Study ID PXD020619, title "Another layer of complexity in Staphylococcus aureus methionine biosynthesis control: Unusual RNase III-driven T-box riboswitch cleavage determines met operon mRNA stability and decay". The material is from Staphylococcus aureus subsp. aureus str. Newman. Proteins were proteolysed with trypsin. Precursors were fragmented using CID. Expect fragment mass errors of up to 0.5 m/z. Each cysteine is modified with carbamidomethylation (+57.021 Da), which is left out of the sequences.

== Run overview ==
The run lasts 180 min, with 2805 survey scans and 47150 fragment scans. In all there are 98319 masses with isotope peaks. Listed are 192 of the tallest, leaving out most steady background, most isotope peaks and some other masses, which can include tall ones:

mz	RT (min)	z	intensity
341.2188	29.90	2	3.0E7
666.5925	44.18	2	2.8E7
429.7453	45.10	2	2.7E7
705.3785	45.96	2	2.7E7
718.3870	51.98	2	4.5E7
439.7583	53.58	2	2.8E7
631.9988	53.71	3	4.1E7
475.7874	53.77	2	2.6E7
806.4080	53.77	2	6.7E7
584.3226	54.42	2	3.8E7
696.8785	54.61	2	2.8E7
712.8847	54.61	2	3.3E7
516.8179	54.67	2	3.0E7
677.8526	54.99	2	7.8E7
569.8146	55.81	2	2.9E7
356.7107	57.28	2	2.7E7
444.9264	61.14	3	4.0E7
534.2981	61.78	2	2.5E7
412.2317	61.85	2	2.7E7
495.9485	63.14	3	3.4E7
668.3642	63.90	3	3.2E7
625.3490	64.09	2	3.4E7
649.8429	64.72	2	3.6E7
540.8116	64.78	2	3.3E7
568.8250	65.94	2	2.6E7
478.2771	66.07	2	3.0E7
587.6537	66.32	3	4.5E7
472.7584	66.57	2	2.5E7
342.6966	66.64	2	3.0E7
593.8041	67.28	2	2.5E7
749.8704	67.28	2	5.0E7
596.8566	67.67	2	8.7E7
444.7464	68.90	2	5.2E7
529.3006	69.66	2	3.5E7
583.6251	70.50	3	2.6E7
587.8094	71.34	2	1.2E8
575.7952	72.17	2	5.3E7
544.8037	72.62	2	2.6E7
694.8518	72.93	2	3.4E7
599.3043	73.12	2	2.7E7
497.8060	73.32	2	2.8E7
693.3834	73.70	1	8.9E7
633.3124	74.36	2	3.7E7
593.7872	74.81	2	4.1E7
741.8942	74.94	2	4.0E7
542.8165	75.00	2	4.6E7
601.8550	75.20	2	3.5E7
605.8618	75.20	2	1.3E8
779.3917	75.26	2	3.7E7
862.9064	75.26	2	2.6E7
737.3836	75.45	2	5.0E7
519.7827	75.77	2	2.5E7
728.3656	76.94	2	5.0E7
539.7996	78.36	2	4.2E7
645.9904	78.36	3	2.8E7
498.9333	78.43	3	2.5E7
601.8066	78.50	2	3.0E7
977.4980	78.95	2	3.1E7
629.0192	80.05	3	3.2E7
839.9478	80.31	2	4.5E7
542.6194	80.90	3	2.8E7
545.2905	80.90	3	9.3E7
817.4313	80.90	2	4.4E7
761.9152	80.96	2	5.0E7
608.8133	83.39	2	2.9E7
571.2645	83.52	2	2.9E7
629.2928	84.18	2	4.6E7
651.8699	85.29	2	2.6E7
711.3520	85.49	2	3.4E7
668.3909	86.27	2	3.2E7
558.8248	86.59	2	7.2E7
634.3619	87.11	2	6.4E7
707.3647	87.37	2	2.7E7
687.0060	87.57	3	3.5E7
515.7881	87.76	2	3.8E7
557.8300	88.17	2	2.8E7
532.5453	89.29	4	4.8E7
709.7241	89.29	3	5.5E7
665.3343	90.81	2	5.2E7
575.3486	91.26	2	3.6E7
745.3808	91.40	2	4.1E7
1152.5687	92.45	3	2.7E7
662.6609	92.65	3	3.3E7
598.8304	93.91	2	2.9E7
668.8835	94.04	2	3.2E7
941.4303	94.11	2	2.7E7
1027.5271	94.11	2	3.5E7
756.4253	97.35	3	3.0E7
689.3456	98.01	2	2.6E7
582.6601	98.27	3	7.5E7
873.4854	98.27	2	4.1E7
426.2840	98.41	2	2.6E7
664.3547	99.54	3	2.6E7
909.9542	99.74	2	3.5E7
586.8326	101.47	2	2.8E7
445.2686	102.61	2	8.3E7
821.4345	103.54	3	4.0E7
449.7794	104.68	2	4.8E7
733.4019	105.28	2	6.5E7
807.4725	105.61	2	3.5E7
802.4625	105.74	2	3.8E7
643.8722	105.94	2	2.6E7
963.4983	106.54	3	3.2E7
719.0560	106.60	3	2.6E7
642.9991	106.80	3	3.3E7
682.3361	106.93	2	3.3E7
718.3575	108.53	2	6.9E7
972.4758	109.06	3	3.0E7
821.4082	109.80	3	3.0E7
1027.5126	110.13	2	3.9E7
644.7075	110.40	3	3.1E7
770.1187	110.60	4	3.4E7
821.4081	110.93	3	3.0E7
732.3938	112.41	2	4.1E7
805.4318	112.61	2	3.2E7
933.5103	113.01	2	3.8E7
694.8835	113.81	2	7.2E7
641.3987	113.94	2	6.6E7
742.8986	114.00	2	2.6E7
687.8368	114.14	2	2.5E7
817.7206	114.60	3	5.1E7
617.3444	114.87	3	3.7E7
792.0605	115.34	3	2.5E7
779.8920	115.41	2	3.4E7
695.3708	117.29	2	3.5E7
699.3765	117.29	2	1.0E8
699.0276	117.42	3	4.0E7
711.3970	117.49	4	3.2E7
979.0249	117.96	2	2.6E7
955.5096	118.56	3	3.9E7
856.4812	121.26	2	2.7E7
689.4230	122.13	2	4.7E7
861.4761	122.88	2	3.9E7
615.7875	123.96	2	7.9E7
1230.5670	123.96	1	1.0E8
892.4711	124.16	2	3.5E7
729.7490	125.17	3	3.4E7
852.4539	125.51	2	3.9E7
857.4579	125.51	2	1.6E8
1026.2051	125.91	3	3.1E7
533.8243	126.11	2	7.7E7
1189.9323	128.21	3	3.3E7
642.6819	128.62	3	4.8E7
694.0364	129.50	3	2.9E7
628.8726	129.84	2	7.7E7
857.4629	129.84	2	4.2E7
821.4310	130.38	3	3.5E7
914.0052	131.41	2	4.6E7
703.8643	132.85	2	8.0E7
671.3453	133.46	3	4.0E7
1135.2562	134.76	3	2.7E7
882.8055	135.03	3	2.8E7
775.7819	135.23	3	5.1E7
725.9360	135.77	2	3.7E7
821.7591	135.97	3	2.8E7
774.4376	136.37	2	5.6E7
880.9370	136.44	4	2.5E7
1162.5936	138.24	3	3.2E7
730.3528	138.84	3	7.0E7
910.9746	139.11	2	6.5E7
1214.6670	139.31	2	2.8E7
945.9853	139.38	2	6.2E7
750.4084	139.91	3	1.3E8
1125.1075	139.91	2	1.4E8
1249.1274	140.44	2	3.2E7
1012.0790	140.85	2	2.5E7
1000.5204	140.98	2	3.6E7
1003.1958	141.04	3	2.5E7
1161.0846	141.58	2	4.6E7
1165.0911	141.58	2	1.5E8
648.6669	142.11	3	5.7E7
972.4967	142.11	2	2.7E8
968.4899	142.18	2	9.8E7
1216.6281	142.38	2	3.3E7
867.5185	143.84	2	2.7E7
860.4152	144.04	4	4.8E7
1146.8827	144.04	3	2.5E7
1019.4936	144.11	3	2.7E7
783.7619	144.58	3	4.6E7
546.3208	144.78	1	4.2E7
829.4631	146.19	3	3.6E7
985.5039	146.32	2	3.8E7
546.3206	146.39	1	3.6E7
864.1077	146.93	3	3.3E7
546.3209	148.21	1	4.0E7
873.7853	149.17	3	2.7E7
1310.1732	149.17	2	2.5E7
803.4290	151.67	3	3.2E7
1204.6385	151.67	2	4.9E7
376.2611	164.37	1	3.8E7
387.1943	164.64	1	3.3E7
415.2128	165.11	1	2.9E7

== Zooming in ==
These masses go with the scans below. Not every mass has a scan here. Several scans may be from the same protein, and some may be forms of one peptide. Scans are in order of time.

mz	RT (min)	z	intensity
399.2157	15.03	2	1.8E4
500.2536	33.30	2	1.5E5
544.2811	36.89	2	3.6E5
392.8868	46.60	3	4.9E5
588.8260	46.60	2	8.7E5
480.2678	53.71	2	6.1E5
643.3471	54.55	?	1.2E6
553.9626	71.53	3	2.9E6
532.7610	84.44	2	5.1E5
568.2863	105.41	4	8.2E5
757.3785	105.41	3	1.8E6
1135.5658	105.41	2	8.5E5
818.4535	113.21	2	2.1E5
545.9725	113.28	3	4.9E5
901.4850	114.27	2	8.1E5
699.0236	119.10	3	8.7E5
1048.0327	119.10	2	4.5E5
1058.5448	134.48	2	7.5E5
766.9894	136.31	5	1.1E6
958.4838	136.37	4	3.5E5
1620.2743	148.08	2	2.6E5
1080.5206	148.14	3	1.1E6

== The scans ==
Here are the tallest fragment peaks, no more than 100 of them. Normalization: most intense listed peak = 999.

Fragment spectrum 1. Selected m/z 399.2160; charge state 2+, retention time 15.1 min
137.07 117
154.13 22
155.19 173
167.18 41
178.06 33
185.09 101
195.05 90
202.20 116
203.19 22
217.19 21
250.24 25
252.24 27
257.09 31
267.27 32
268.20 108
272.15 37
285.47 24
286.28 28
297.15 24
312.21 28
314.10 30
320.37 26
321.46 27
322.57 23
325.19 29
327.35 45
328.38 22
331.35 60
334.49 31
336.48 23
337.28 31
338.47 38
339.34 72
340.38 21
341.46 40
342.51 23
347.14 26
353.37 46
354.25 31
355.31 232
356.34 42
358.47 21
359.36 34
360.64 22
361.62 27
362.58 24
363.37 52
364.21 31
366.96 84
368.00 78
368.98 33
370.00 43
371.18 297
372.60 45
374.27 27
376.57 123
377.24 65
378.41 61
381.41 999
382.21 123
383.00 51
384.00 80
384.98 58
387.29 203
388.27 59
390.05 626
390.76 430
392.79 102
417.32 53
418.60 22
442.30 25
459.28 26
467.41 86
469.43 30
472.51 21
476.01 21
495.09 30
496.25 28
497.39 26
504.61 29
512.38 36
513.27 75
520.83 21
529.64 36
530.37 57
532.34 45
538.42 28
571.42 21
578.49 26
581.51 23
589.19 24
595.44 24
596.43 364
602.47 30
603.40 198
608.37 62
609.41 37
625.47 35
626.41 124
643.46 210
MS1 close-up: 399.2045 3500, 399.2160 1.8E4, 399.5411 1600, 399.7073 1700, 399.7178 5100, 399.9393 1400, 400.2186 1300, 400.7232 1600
Peaks accounted for: p-H2O++ 390.05, y5 596.43, b6 643.46, y1 155.19, b6-NH3 626.41, b2 202.20, y2 268.20, b2-NH3 185.09, y4 467.41, b5-NH3 513.27, y3 339.34, b5 530.37, b4 459.28
Interpretation: SNEQALK[Label:13C(6)15N(2)], probability 99%
From: Pyrroline-5-carboxylate reductase (proC, Q99TZ0)

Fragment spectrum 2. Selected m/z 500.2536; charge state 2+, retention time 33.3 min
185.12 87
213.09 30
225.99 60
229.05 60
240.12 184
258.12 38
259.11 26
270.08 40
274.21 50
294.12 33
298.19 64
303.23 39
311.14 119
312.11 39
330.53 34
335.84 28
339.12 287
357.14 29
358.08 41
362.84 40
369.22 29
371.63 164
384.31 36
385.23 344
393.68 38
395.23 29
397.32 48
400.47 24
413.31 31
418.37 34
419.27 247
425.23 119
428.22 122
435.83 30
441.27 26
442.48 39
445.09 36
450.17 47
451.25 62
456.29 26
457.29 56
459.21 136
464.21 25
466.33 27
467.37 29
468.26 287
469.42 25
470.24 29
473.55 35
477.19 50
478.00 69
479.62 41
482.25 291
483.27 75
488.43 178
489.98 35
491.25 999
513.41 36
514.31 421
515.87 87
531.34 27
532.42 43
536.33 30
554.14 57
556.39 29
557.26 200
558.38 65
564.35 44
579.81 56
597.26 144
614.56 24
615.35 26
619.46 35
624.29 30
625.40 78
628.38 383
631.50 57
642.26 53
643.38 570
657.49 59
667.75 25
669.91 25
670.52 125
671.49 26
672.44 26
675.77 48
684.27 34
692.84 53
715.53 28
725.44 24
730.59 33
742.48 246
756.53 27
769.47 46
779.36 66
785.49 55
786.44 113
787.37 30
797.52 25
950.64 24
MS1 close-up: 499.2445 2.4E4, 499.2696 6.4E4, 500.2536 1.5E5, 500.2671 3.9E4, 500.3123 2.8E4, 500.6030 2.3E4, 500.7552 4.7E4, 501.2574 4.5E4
Peaks accounted for: p-H2O++ 491.25, y5 643.38, y4 514.31, y3 385.23, b3-H2O 339.12, b4-H2O 468.26, y6 742.48, b2-H2O 240.12, y6++ 371.63, b5-H2O 597.26, y1 185.12, y2 298.19, b2 258.12, b6-H2O 684.27, b3 357.14, b5 615.35, b4-H2O iso1 469.42
Interpretation: EQVEESIR[Label:13C(6)15N(4)], probability 99%
From: Pyrroline-5-carboxylate reductase (proC, Q99TZ0)

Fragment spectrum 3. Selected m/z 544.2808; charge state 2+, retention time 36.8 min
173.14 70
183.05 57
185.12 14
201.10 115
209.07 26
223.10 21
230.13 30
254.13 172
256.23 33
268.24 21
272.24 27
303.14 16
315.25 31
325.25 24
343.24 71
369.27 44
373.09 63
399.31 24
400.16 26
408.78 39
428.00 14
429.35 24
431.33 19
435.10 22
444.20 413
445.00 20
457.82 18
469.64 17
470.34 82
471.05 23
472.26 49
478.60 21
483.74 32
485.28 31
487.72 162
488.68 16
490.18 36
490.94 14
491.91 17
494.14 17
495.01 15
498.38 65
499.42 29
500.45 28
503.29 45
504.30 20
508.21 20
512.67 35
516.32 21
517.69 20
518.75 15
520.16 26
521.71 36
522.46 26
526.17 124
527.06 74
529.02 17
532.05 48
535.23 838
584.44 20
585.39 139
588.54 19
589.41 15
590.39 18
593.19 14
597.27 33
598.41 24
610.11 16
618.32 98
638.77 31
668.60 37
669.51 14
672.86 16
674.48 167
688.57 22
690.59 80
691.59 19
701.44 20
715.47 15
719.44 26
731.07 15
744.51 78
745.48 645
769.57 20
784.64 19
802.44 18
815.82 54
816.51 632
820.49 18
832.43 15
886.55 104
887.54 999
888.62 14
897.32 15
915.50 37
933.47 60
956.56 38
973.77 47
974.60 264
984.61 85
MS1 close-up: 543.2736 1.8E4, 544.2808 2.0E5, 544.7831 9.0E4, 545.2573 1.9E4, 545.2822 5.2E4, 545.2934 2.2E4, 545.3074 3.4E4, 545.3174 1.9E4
Peaks accounted for: y8 887.54, p-H2O++ 535.23, y6 745.48, y7 816.51, y8++ 444.20, y9 974.60, b3-H2O 254.13, y9++ 487.72, y5 585.39, b2 201.10, b6 618.32, y4 470.34, b4 343.24, a2 173.14, b9 933.47, b5 503.29, y3 369.27, y7++ 408.78, y9-H2O 956.56, b9-H2O 915.50, a4 315.25, b5-H2O 485.28, b3 272.24, b7 719.44, b4-H2O 325.25, y2 268.24, b5 iso1 504.30, y8 iso1 888.62
Interpretation: LSAACDTTLK[Label:13C(6)15N(2)], probability 99%
From: Exodeoxyribonuclease 7 small subunit (xseB, P67460)

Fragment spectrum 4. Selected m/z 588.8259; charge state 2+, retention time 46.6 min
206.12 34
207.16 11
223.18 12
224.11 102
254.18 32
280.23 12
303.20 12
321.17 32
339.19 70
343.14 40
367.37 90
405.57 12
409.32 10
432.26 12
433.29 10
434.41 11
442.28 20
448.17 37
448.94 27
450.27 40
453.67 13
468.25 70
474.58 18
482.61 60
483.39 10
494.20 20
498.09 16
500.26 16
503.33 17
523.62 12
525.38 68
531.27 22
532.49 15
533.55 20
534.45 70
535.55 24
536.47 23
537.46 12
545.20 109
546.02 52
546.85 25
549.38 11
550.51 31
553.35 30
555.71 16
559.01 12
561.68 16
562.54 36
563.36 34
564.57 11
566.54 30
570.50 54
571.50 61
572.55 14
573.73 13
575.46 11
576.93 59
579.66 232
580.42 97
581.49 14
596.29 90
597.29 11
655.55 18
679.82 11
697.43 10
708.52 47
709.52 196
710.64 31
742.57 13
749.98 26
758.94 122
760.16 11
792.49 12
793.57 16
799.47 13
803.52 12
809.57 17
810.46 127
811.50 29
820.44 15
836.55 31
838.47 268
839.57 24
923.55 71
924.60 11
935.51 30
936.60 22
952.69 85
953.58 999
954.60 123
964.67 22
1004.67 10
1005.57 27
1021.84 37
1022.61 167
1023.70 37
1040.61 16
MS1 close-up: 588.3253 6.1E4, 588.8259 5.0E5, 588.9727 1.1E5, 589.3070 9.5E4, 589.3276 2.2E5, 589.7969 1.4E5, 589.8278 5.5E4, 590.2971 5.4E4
Peaks accounted for: y8 953.58, y7 838.47, p-H2O++ 579.66, y6 709.52, b9 1022.61, b7 810.46, y8 iso1 954.60, y9++ 545.20, b2 224.11, y3 367.37, y5 596.29, b8 923.55, b4 468.25, b3 339.19, b4-H2O 450.27, b9 iso1 1023.70, b2-H2O 206.12, b3-H2O 321.17, y2 254.18, y6 iso1 710.64, y8-H2O 935.51, a5 553.35, b7 iso1 811.50, b9-NH3 1005.57, y7 iso1 839.57, y5 iso1 597.29, b8 iso1 924.60
Interpretation: SK[Label:13C(6)15N(2)]DEINDLVK[Label:13C(6)15N(2)], probability 99%
From: Pyrroline-5-carboxylate reductase (proC, Q99TZ0)

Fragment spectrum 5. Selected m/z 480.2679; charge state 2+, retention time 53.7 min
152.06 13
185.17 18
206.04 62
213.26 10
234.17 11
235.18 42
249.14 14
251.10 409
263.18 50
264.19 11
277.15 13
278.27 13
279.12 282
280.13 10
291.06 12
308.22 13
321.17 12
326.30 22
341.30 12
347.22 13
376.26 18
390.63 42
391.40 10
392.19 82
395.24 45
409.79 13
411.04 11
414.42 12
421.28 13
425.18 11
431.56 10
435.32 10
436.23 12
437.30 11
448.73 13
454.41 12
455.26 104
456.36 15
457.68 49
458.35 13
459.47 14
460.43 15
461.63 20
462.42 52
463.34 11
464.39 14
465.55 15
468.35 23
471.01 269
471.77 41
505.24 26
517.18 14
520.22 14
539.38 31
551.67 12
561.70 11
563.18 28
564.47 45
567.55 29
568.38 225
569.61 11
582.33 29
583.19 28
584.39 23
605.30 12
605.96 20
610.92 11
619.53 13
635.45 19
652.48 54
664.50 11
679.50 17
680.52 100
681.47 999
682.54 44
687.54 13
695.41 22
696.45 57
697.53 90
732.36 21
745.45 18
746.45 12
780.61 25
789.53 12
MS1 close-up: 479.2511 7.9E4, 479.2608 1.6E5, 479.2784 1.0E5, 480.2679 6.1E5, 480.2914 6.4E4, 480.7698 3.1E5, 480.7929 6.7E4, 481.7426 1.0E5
Peaks accounted for: y5 681.47, a2 251.10, b2 279.12, p-H2O++ 471.01, y4 568.38, y3 455.26, b3 392.19, y5 iso1 682.54, b4 505.24, y3 iso1 456.36
Interpretation: MFLINWK[Label:13C(6)15N(2)], probability 95%
From: Putative DUF1450-containing protein (NCTC5664_02753, A0A380DZZ2)

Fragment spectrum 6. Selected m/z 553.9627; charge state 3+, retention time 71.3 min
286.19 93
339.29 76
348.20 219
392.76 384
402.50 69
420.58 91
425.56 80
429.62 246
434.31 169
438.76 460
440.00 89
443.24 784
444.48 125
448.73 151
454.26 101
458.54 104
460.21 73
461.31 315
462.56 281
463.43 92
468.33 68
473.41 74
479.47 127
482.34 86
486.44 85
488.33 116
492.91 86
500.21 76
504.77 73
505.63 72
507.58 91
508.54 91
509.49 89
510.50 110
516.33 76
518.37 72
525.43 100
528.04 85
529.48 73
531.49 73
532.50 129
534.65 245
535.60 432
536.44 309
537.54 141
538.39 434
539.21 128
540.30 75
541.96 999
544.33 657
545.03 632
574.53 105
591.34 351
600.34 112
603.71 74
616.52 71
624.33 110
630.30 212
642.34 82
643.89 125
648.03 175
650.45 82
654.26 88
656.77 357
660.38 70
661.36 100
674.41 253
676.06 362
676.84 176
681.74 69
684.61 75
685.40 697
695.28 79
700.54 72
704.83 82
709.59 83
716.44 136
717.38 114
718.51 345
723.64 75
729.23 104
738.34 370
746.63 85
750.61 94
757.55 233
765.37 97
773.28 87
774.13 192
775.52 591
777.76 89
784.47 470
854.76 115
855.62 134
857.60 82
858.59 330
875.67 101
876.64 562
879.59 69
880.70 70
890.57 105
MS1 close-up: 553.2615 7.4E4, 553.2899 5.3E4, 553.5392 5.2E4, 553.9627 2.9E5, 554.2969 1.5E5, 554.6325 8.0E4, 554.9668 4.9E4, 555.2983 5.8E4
Peaks accounted for: b8++ 443.24, b6 685.40, y7 775.52, y8 876.64, b7 784.47, y8++ 438.76, b5 538.39, b7++ 392.76, b14++ 738.34, b13++ 656.77, y6 718.51, y3 461.31, y2 348.20, b5 iso1 539.21, y9++ 488.33, b12++ 600.34, y4 574.53, y6-H2O 700.54
Interpretation: R[Label:13C(6)15N(4)]ADGQFVTGGSILYR[Label:13C(6)15N(4)], probability 99%
From: Large ribosomal subunit protein bL27 (rpmA, A6QHI7)

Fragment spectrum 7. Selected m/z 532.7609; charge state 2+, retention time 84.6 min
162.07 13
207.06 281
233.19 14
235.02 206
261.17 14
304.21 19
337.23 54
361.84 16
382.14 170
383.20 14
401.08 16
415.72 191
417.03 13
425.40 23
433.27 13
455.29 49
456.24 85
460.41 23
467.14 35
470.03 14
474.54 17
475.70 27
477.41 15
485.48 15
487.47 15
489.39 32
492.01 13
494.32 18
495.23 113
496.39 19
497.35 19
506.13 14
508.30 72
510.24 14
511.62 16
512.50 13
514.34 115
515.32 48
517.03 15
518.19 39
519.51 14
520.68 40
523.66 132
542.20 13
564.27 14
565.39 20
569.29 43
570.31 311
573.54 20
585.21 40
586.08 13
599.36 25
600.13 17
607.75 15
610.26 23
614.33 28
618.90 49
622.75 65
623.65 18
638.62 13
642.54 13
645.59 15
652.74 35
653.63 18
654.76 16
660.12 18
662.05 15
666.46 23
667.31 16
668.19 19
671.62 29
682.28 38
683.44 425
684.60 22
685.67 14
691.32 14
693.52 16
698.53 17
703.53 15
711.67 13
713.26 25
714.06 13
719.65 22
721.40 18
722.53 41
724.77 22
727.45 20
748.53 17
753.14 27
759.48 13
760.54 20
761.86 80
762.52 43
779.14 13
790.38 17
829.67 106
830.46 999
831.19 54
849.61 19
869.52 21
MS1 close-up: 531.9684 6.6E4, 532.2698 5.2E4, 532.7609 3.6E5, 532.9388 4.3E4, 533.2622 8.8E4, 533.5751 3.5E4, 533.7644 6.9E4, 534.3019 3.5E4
Peaks accounted for: y7 830.46, y6 683.44, y5 570.31, a2 207.06, b2 235.02, y7++ 415.72, b3 382.14, p-H2O++ 523.66, b4 495.23, y4 455.29, y8++ 489.39, b5 610.26, y6 iso1 684.60, b4 iso1 496.39, b3 iso1 383.20
Interpretation: SFFLDDNAK[Label:13C(6)15N(2)], probability 98%
From: Thiol-disulphide oxidoreductase, DCC family protein (NWMN_2044, A0A0H3K9P4)

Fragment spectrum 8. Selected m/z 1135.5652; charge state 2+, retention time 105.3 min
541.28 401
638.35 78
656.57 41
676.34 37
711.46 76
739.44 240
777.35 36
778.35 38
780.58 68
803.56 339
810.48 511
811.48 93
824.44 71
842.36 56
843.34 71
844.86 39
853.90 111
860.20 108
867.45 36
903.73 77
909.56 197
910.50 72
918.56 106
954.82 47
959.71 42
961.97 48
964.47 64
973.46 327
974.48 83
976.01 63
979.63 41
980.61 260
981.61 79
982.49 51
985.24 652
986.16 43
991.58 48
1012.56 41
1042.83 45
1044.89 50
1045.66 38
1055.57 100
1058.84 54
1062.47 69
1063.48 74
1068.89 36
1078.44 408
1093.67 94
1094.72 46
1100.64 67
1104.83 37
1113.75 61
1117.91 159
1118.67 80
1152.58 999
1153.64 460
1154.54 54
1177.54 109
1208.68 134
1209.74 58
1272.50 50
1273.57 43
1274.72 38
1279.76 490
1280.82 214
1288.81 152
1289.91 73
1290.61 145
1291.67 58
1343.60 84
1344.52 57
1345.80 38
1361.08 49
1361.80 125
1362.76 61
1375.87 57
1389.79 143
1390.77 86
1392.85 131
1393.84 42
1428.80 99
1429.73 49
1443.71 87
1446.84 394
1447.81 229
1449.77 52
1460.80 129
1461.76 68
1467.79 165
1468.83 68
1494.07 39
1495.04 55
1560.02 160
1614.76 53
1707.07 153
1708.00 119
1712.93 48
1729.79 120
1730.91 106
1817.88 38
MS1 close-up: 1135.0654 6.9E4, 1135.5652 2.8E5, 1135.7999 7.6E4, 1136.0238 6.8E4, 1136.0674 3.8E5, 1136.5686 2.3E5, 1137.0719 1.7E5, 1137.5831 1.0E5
Peaks accounted for: y10 1152.58, y17++ 985.24, y10 iso1 1153.64, y19++ 1078.44, y5 541.28, y13 1446.84, y7 803.56, y13 iso1 1447.81, b13 1467.79, y14 1560.02, y15 1707.07, y11 1288.81, y12 1389.79, b15 1729.79, y15 iso1 1708.00, y8 918.56, b15 iso1 1730.91, y9 1055.57, y13-H2O 1428.80, y12 iso1 1390.77, b10 1118.67, y6-H2O 638.35, y16++ 903.73, b6 711.46, y11 iso1 1289.91, b7 824.44, y14++ 780.58, b13 iso1 1468.83, b10-H2O 1100.64, b9-H2O 964.47, b14 1614.76, b13-H2O 1449.77, b9 982.49, b15-NH3 1712.93, y6 656.57
Interpretation: DADYVFLGTK[Label:13C(6)15N(2)]PHDFDALATR[Label:13C(6)15N(4)], probability 99%
From: Pyrroline-5-carboxylate reductase (proC, Q99TZ0)

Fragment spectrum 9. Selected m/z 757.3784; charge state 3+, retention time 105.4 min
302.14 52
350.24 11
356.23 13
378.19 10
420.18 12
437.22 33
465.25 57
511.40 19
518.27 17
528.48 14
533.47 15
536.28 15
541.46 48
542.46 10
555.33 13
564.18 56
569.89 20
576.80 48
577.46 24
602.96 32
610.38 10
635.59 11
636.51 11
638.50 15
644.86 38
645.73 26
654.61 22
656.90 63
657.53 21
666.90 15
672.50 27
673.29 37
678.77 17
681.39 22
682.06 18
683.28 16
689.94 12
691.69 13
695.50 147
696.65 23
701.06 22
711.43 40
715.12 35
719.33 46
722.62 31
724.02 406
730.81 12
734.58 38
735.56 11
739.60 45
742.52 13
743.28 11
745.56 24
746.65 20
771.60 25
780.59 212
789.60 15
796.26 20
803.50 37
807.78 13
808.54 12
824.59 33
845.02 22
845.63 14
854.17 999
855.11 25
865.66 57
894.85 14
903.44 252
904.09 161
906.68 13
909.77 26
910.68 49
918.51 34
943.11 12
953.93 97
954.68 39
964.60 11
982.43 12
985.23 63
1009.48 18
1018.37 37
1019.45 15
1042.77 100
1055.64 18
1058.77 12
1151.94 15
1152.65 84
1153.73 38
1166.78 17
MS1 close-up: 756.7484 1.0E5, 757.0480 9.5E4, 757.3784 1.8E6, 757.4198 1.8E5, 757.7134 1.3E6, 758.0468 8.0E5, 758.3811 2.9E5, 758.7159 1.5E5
The same neutral mass as scan 8, at another charge and at about the same time. The peaks in common include that scan's b7, y5, y7, y8, y10, y14++, y16++ and y17++.
Peaks accounted for: y15++ 854.17, y13++ 724.02, y16++ 903.44, y14++ 780.59, y12++ or y18+++ 695.50, y18++ 1042.77, y10 1152.65, y17++ 985.23, b15++ 865.66, b4 465.25, b3 302.14, y5 541.46, y10++ 576.80, b6 711.43, y11++ 644.86, b13++ 734.58, y10 iso1 1153.73, y7 803.50, y8 918.51, a4 437.22, b7 824.59, y5 iso1 542.46
Interpretation: DADYVFLGTK[Label:13C(6)15N(2)]PHDFDALATR[Label:13C(6)15N(4)], probability 99%
From: Pyrroline-5-carboxylate reductase (proC, Q99TZ0)

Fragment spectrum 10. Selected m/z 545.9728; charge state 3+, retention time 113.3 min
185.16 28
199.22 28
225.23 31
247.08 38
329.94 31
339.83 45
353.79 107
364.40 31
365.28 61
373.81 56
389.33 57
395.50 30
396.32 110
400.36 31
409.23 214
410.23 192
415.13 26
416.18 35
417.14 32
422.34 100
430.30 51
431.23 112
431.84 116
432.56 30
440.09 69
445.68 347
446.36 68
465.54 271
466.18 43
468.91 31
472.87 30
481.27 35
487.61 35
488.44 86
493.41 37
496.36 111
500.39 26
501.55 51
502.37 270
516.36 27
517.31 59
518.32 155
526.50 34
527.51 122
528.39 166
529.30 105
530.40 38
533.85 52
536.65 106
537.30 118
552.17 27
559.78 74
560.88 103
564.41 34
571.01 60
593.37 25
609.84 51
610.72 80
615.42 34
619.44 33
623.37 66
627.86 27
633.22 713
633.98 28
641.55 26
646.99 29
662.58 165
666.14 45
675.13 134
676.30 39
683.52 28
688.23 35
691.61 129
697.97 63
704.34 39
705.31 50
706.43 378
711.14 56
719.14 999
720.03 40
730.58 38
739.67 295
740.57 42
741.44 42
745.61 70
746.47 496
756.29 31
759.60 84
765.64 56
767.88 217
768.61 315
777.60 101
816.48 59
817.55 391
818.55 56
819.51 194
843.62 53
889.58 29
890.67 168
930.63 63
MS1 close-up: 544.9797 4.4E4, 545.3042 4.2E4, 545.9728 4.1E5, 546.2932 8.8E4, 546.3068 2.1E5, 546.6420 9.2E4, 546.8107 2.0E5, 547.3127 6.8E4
Peaks accounted for: y5 or b11++ 633.22, y6 746.47, y7 817.55, b6 706.43, b8++ 445.68, b9++ or y13+++ 502.37, y7++ 409.23, b7 819.51, b8 890.67, y4 518.32, b4 496.36, b6++ 353.79, b12++ 697.97, y8 930.63, b3-H2O 365.28, y7 iso1 818.55, b5 593.37
Interpretation: MK[Label:13C(6)15N(2)]DLPIIALDFESK[Label:13C(6)15N(2)], probability 99%
From: Orotidine 5'-phosphate decarboxylase (pyrF, A6QGA5)

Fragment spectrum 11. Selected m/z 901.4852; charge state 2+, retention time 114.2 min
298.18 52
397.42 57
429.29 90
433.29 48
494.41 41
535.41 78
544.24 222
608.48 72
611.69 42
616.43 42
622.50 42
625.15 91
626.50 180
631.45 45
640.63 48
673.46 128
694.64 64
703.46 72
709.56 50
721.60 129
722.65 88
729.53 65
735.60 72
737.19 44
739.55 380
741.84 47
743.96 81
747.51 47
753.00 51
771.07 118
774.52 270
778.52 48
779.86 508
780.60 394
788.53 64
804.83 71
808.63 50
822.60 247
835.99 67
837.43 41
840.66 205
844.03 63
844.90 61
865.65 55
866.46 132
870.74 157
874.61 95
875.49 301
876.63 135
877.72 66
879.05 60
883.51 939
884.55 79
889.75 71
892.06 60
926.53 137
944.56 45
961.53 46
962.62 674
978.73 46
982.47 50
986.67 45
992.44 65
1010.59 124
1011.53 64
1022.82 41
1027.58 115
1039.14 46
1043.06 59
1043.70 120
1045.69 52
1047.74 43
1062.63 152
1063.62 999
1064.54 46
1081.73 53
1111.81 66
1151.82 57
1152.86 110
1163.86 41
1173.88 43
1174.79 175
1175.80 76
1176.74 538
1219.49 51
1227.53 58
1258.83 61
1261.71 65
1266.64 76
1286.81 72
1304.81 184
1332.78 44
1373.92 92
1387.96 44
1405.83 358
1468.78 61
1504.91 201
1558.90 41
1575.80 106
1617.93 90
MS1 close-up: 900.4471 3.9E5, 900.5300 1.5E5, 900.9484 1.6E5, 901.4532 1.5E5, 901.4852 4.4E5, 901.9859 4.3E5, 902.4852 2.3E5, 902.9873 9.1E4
Peaks accounted for: y9 1063.62, y8 962.62, y10 1176.74, b7 739.55, y12 1405.83, y7 875.49, y6 774.52, b8-H2O 822.60, y4 544.24, b8 840.66, y13 or b14 1504.91, y11 1304.81, b6 626.50, y7 iso1 876.63, b7-H2O 721.60, y5 673.46, y14 1575.80, b13 1373.92, y3 429.29, b15 1617.93, y13-H2O++ 743.96, b6-H2O 608.48, y12++ 703.46, y11-H2O 1286.81, b11-H2O 1111.81, y14++ 788.53, b12 1258.83, b4 397.42, y9-H2O 1045.69, y9 iso1 1064.54, y8-H2O 944.56, y14-NH3 1558.90
Interpretation: IIAVTQLTSTTEDMLR[Label:13C(6)15N(4)], probability 99%
From: Orotidine 5'-phosphate decarboxylase (pyrF, A6QGA5)

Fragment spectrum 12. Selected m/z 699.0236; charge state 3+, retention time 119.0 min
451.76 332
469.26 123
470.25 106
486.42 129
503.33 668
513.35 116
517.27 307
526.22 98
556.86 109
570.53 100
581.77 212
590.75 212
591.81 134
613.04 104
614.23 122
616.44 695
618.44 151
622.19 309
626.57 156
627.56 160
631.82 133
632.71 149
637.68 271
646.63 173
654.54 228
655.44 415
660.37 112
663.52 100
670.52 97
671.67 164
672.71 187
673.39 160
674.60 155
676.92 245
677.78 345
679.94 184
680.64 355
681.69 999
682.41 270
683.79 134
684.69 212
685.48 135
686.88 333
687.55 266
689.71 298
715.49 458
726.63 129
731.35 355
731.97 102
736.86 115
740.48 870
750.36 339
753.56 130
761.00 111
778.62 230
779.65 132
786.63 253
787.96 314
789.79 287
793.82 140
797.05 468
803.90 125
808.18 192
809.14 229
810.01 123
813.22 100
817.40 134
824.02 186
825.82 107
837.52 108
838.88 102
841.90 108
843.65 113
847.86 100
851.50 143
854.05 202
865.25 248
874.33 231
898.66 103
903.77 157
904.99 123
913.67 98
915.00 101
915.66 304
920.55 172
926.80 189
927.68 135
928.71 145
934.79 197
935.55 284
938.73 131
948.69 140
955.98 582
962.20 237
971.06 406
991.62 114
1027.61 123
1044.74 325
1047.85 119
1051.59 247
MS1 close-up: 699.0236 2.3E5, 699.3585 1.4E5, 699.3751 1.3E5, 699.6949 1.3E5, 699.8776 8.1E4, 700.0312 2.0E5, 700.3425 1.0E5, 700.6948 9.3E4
Peaks accounted for: b13++ 740.48, y5 616.44, y4 503.33, b14++ 797.05, y6 715.49, b11++ 655.44, b17++ 971.06, b6 750.36, y9 1044.74, y8 915.66, b16++ 935.55, b9 1051.59, b15++ 854.05, y12++ 673.39, b7 851.50, y16++ 915.00
Interpretation: HEQNIQTSIEEAVLNYAK[Label:13C(6)15N(2)], probability 99%
From: Orotidine 5'-phosphate decarboxylase (pyrF, A6QGA5)

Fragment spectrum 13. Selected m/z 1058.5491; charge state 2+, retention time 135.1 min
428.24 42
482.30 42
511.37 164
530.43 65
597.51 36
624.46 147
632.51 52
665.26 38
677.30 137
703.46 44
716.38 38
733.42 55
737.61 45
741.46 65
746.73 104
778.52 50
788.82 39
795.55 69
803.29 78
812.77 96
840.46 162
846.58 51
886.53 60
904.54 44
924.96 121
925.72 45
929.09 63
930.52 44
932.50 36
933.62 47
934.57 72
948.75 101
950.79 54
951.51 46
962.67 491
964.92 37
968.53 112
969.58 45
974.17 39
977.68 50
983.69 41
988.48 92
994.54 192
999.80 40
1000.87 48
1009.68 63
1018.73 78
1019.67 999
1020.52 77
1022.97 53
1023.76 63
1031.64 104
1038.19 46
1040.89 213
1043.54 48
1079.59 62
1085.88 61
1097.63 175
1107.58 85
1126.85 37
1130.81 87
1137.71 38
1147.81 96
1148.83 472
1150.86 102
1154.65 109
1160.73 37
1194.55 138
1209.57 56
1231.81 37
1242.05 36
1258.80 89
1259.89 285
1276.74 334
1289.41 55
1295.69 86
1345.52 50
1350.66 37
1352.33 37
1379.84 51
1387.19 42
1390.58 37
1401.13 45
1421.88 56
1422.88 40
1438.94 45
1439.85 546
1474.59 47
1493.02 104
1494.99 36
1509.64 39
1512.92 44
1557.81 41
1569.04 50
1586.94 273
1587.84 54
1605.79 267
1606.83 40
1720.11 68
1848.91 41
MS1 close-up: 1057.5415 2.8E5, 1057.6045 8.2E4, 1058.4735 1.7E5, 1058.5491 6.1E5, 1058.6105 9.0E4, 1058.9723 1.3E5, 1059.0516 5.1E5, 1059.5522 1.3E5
Peaks accounted for: y9 1019.67, y12 1439.85, y8 962.67, y10 1148.83, y11 1276.74, y13 1586.94, b14 1605.79, b9 1097.63, y4 511.37, b7 840.46, y5 624.46, b6 677.30, b8 968.53, b10 1154.65, y11-H2O 1258.80, y9 iso1 1020.52, b5 530.43, b9-H2O 1079.59, y12-H2O 1421.88, b12 1379.84, b8-NH3 951.51, b8 iso1 969.58, y6 737.61, b16 1848.91, b14 iso1 1606.83
Interpretation: VGMELFYQEGPQLINEIK[Label:13C(6)15N(2)], probability 99%
From: Orotidine 5'-phosphate decarboxylase (pyrF, A6QGA5)

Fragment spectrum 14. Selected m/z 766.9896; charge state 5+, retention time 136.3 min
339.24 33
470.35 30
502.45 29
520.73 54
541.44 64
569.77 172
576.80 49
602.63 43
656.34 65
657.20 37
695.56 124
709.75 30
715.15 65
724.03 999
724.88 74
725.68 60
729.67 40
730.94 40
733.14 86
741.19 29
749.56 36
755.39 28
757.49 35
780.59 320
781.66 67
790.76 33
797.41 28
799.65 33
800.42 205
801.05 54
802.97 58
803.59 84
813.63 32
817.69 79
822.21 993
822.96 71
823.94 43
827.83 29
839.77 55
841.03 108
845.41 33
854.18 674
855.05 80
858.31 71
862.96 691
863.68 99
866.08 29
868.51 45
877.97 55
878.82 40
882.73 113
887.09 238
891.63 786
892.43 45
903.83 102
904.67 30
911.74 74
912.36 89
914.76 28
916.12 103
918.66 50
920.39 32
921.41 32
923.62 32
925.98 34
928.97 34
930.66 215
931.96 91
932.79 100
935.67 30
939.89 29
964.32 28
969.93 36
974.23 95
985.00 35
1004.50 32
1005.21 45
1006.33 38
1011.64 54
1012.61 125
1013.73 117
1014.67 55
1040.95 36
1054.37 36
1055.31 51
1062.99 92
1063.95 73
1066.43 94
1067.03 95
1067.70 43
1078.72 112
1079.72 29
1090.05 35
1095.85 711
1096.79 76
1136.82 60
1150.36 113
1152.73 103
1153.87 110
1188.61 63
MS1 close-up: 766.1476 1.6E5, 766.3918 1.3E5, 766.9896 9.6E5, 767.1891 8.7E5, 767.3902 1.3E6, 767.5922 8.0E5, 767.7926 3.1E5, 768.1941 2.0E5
Against scan 8, the neutral mass is about 1560.80 Da heavier. Recurring here: scan 8's y5, y6, y7, y10, y14++ and y16++.
Peaks accounted for: y13++ 724.03, y29+++ 1095.85, y15++ 854.18, y14++ 780.59, y12++ or y18+++ 695.56, y10 1152.73, y16++ 903.83, y26+++ 974.23, b19++ 1062.99, b17++ 931.96, b8 912.36, y7 803.59, y6 656.34, y5 541.44, y4 470.35, b7 797.41
Interpretation: LGVNYSYDDATLLK[Label:13C(6)15N(2)]DADYVFLGTK[Label:13C(6)15N(2)]PHDFDALATR[Label:13C(6)15N(4)], probability 99%
From: Pyrroline-5-carboxylate reductase (proC, Q99TZ0)

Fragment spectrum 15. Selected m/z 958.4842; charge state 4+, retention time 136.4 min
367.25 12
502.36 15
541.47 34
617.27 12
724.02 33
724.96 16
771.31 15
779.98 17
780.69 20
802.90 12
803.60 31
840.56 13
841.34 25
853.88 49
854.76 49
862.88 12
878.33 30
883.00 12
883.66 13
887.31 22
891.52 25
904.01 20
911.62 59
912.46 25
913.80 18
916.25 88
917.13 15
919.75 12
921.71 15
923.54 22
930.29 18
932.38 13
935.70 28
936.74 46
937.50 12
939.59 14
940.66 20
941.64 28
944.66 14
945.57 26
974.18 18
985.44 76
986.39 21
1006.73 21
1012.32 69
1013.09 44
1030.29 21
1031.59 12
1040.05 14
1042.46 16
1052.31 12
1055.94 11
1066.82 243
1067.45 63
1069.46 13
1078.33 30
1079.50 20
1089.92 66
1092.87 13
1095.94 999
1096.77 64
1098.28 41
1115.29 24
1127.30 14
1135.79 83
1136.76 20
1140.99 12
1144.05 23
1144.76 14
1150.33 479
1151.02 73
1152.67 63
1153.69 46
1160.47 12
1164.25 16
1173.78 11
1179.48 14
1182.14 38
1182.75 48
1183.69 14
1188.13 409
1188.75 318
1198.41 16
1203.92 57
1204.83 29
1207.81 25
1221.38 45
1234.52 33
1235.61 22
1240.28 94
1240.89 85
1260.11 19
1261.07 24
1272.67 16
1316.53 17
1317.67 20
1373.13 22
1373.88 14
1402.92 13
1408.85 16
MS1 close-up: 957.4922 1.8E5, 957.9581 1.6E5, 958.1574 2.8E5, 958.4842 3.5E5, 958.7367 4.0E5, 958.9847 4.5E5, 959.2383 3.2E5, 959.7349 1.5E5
Same neutral mass as scan 14, at another charge and at about the same time. Shared peaks include scan 14's y5, y7, y10, y13++ and y29+++.
Peaks accounted for: y29+++ 1095.94, y30+++ 1150.33, y31+++ 1188.13, y28+++ 1066.82, y33+++ 1240.28, y20++ 1135.79, y10 1152.67, y21++ 1203.92, y10 iso1 1153.69, y5 541.47, y13++ 724.02, y7 803.60, y19++ 1078.33
Interpretation: LGVNYSYDDATLLK[Label:13C(6)15N(2)]DADYVFLGTK[Label:13C(6)15N(2)]PHDFDALATR[Label:13C(6)15N(4)], probability 99%
From: Pyrroline-5-carboxylate reductase (proC, Q99TZ0)

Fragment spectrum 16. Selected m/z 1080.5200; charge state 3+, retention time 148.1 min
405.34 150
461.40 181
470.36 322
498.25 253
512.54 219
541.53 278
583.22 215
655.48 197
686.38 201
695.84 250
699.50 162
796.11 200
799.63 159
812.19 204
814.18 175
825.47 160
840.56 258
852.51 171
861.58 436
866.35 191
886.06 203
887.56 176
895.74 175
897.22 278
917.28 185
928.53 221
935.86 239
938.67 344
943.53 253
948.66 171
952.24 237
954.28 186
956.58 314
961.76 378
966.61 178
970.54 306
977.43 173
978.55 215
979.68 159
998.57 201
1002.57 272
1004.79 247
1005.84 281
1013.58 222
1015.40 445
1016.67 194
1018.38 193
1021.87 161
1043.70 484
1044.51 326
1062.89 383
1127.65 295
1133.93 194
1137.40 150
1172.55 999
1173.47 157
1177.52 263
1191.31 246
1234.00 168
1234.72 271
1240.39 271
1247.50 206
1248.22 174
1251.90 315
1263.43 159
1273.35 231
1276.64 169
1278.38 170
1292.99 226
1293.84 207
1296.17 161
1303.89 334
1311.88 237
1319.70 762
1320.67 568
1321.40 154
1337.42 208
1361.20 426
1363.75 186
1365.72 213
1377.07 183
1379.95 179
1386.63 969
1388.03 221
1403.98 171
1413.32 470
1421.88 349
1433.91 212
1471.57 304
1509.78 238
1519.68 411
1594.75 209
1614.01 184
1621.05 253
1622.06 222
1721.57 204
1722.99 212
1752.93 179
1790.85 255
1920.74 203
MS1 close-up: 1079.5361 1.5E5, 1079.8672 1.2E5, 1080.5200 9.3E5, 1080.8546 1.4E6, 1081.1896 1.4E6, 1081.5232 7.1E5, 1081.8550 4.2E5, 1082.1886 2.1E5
Peaks accounted for: y10 1172.55, y11 1319.70, y11 iso1 1320.67, y9 1043.70, b11 1015.40, y13 1519.68, y9 iso1 1044.51, y4 470.36, y17++ 1005.84, y5 541.53, b6-H2O 498.25, b19-H2O++ 952.24, y8 928.53, b8 686.38, b11-NH3 998.57, y6 655.48, b18-H2O++ 895.74, y10 iso1 1173.47
Interpretation: GGTTQAGLDTLSQYDLVSIFEDCLNAAVDR[Label:13C(6)15N(4)], probability 90%
From: Pyrroline-5-carboxylate reductase (proC, Q99TZ0)

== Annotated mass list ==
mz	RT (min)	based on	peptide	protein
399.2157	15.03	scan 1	SNEQALK[Label:13C(6)15N(2)]	proC
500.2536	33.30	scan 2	EQVEESIR[Label:13C(6)15N(4)]	proC
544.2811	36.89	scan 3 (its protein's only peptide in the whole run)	LSAACDTTLK[Label:13C(6)15N(2)]	xseB (rests on one peptide)
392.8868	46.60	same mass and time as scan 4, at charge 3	SK[Label:13C(6)15N(2)]DEINDLVK[Label:13C(6)15N(2)]	proC
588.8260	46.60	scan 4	SK[Label:13C(6)15N(2)]DEINDLVK[Label:13C(6)15N(2)]	proC
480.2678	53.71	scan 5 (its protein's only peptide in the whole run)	MFLINWK[Label:13C(6)15N(2)]	Putative DUF1450-containing protein (A0A380DZZ2) (rests on one peptide)
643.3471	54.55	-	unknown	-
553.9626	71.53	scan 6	R[Label:13C(6)15N(4)]ADGQFVTGGSILYR[Label:13C(6)15N(4)]	rpmA
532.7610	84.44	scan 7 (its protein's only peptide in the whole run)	SFFLDDNAK[Label:13C(6)15N(2)]	Thiol-disulphide oxidoreductase, DCC family protein (A0A0H3K9P4) (rests on one peptide)
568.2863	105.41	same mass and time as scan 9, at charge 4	DADYVFLGTK[Label:13C(6)15N(2)]PHDFDALATR[Label:13C(6)15N(4)]	proC
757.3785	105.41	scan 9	DADYVFLGTK[Label:13C(6)15N(2)]PHDFDALATR[Label:13C(6)15N(4)]	proC
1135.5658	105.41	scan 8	DADYVFLGTK[Label:13C(6)15N(2)]PHDFDALATR[Label:13C(6)15N(4)]	proC
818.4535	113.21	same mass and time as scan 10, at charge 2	MK[Label:13C(6)15N(2)]DLPIIALDFESK[Label:13C(6)15N(2)]	pyrF
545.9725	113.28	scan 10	MK[Label:13C(6)15N(2)]DLPIIALDFESK[Label:13C(6)15N(2)]	pyrF
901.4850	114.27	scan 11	IIAVTQLTSTTEDMLR[Label:13C(6)15N(4)]	pyrF
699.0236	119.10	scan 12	HEQNIQTSIEEAVLNYAK[Label:13C(6)15N(2)]	pyrF
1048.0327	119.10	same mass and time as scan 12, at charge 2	HEQNIQTSIEEAVLNYAK[Label:13C(6)15N(2)]	pyrF
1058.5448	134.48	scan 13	VGMELFYQEGPQLINEIK[Label:13C(6)15N(2)]	pyrF
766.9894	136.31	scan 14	LGVNYSYDDATLLK[Label:13C(6)15N(2)]DADYVFLGTK[Label:13C(6)15N(2)]PHDFDALATR[Label:13C(6)15N(4)]	proC
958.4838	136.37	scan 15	LGVNYSYDDATLLK[Label:13C(6)15N(2)]DADYVFLGTK[Label:13C(6)15N(2)]PHDFDALATR[Label:13C(6)15N(4)]	proC
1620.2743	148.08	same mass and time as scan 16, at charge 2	GGTTQAGLDTLSQYDLVSIFEDCLNAAVDR[Label:13C(6)15N(4)]	proC
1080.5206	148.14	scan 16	GGTTQAGLDTLSQYDLVSIFEDCLNAAVDR[Label:13C(6)15N(4)]	proC

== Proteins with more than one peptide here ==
- Scans 1, 2, 4, 8, 9, 14, 15 and 16: 6 peptides of Pyrroline-5-carboxylate reductase (proC, Q99TZ0). These scans cover residues 36-42, 48-81, 142-151, 197-204 and 232-261 of its 271 residues.
- Scans 10, 11, 12 and 13: 4 peptides of Orotidine 5'-phosphate decarboxylase (pyrF, A6QGA5). These scans cover residues 1-14, 32-49 and 110-143 of its 230 residues.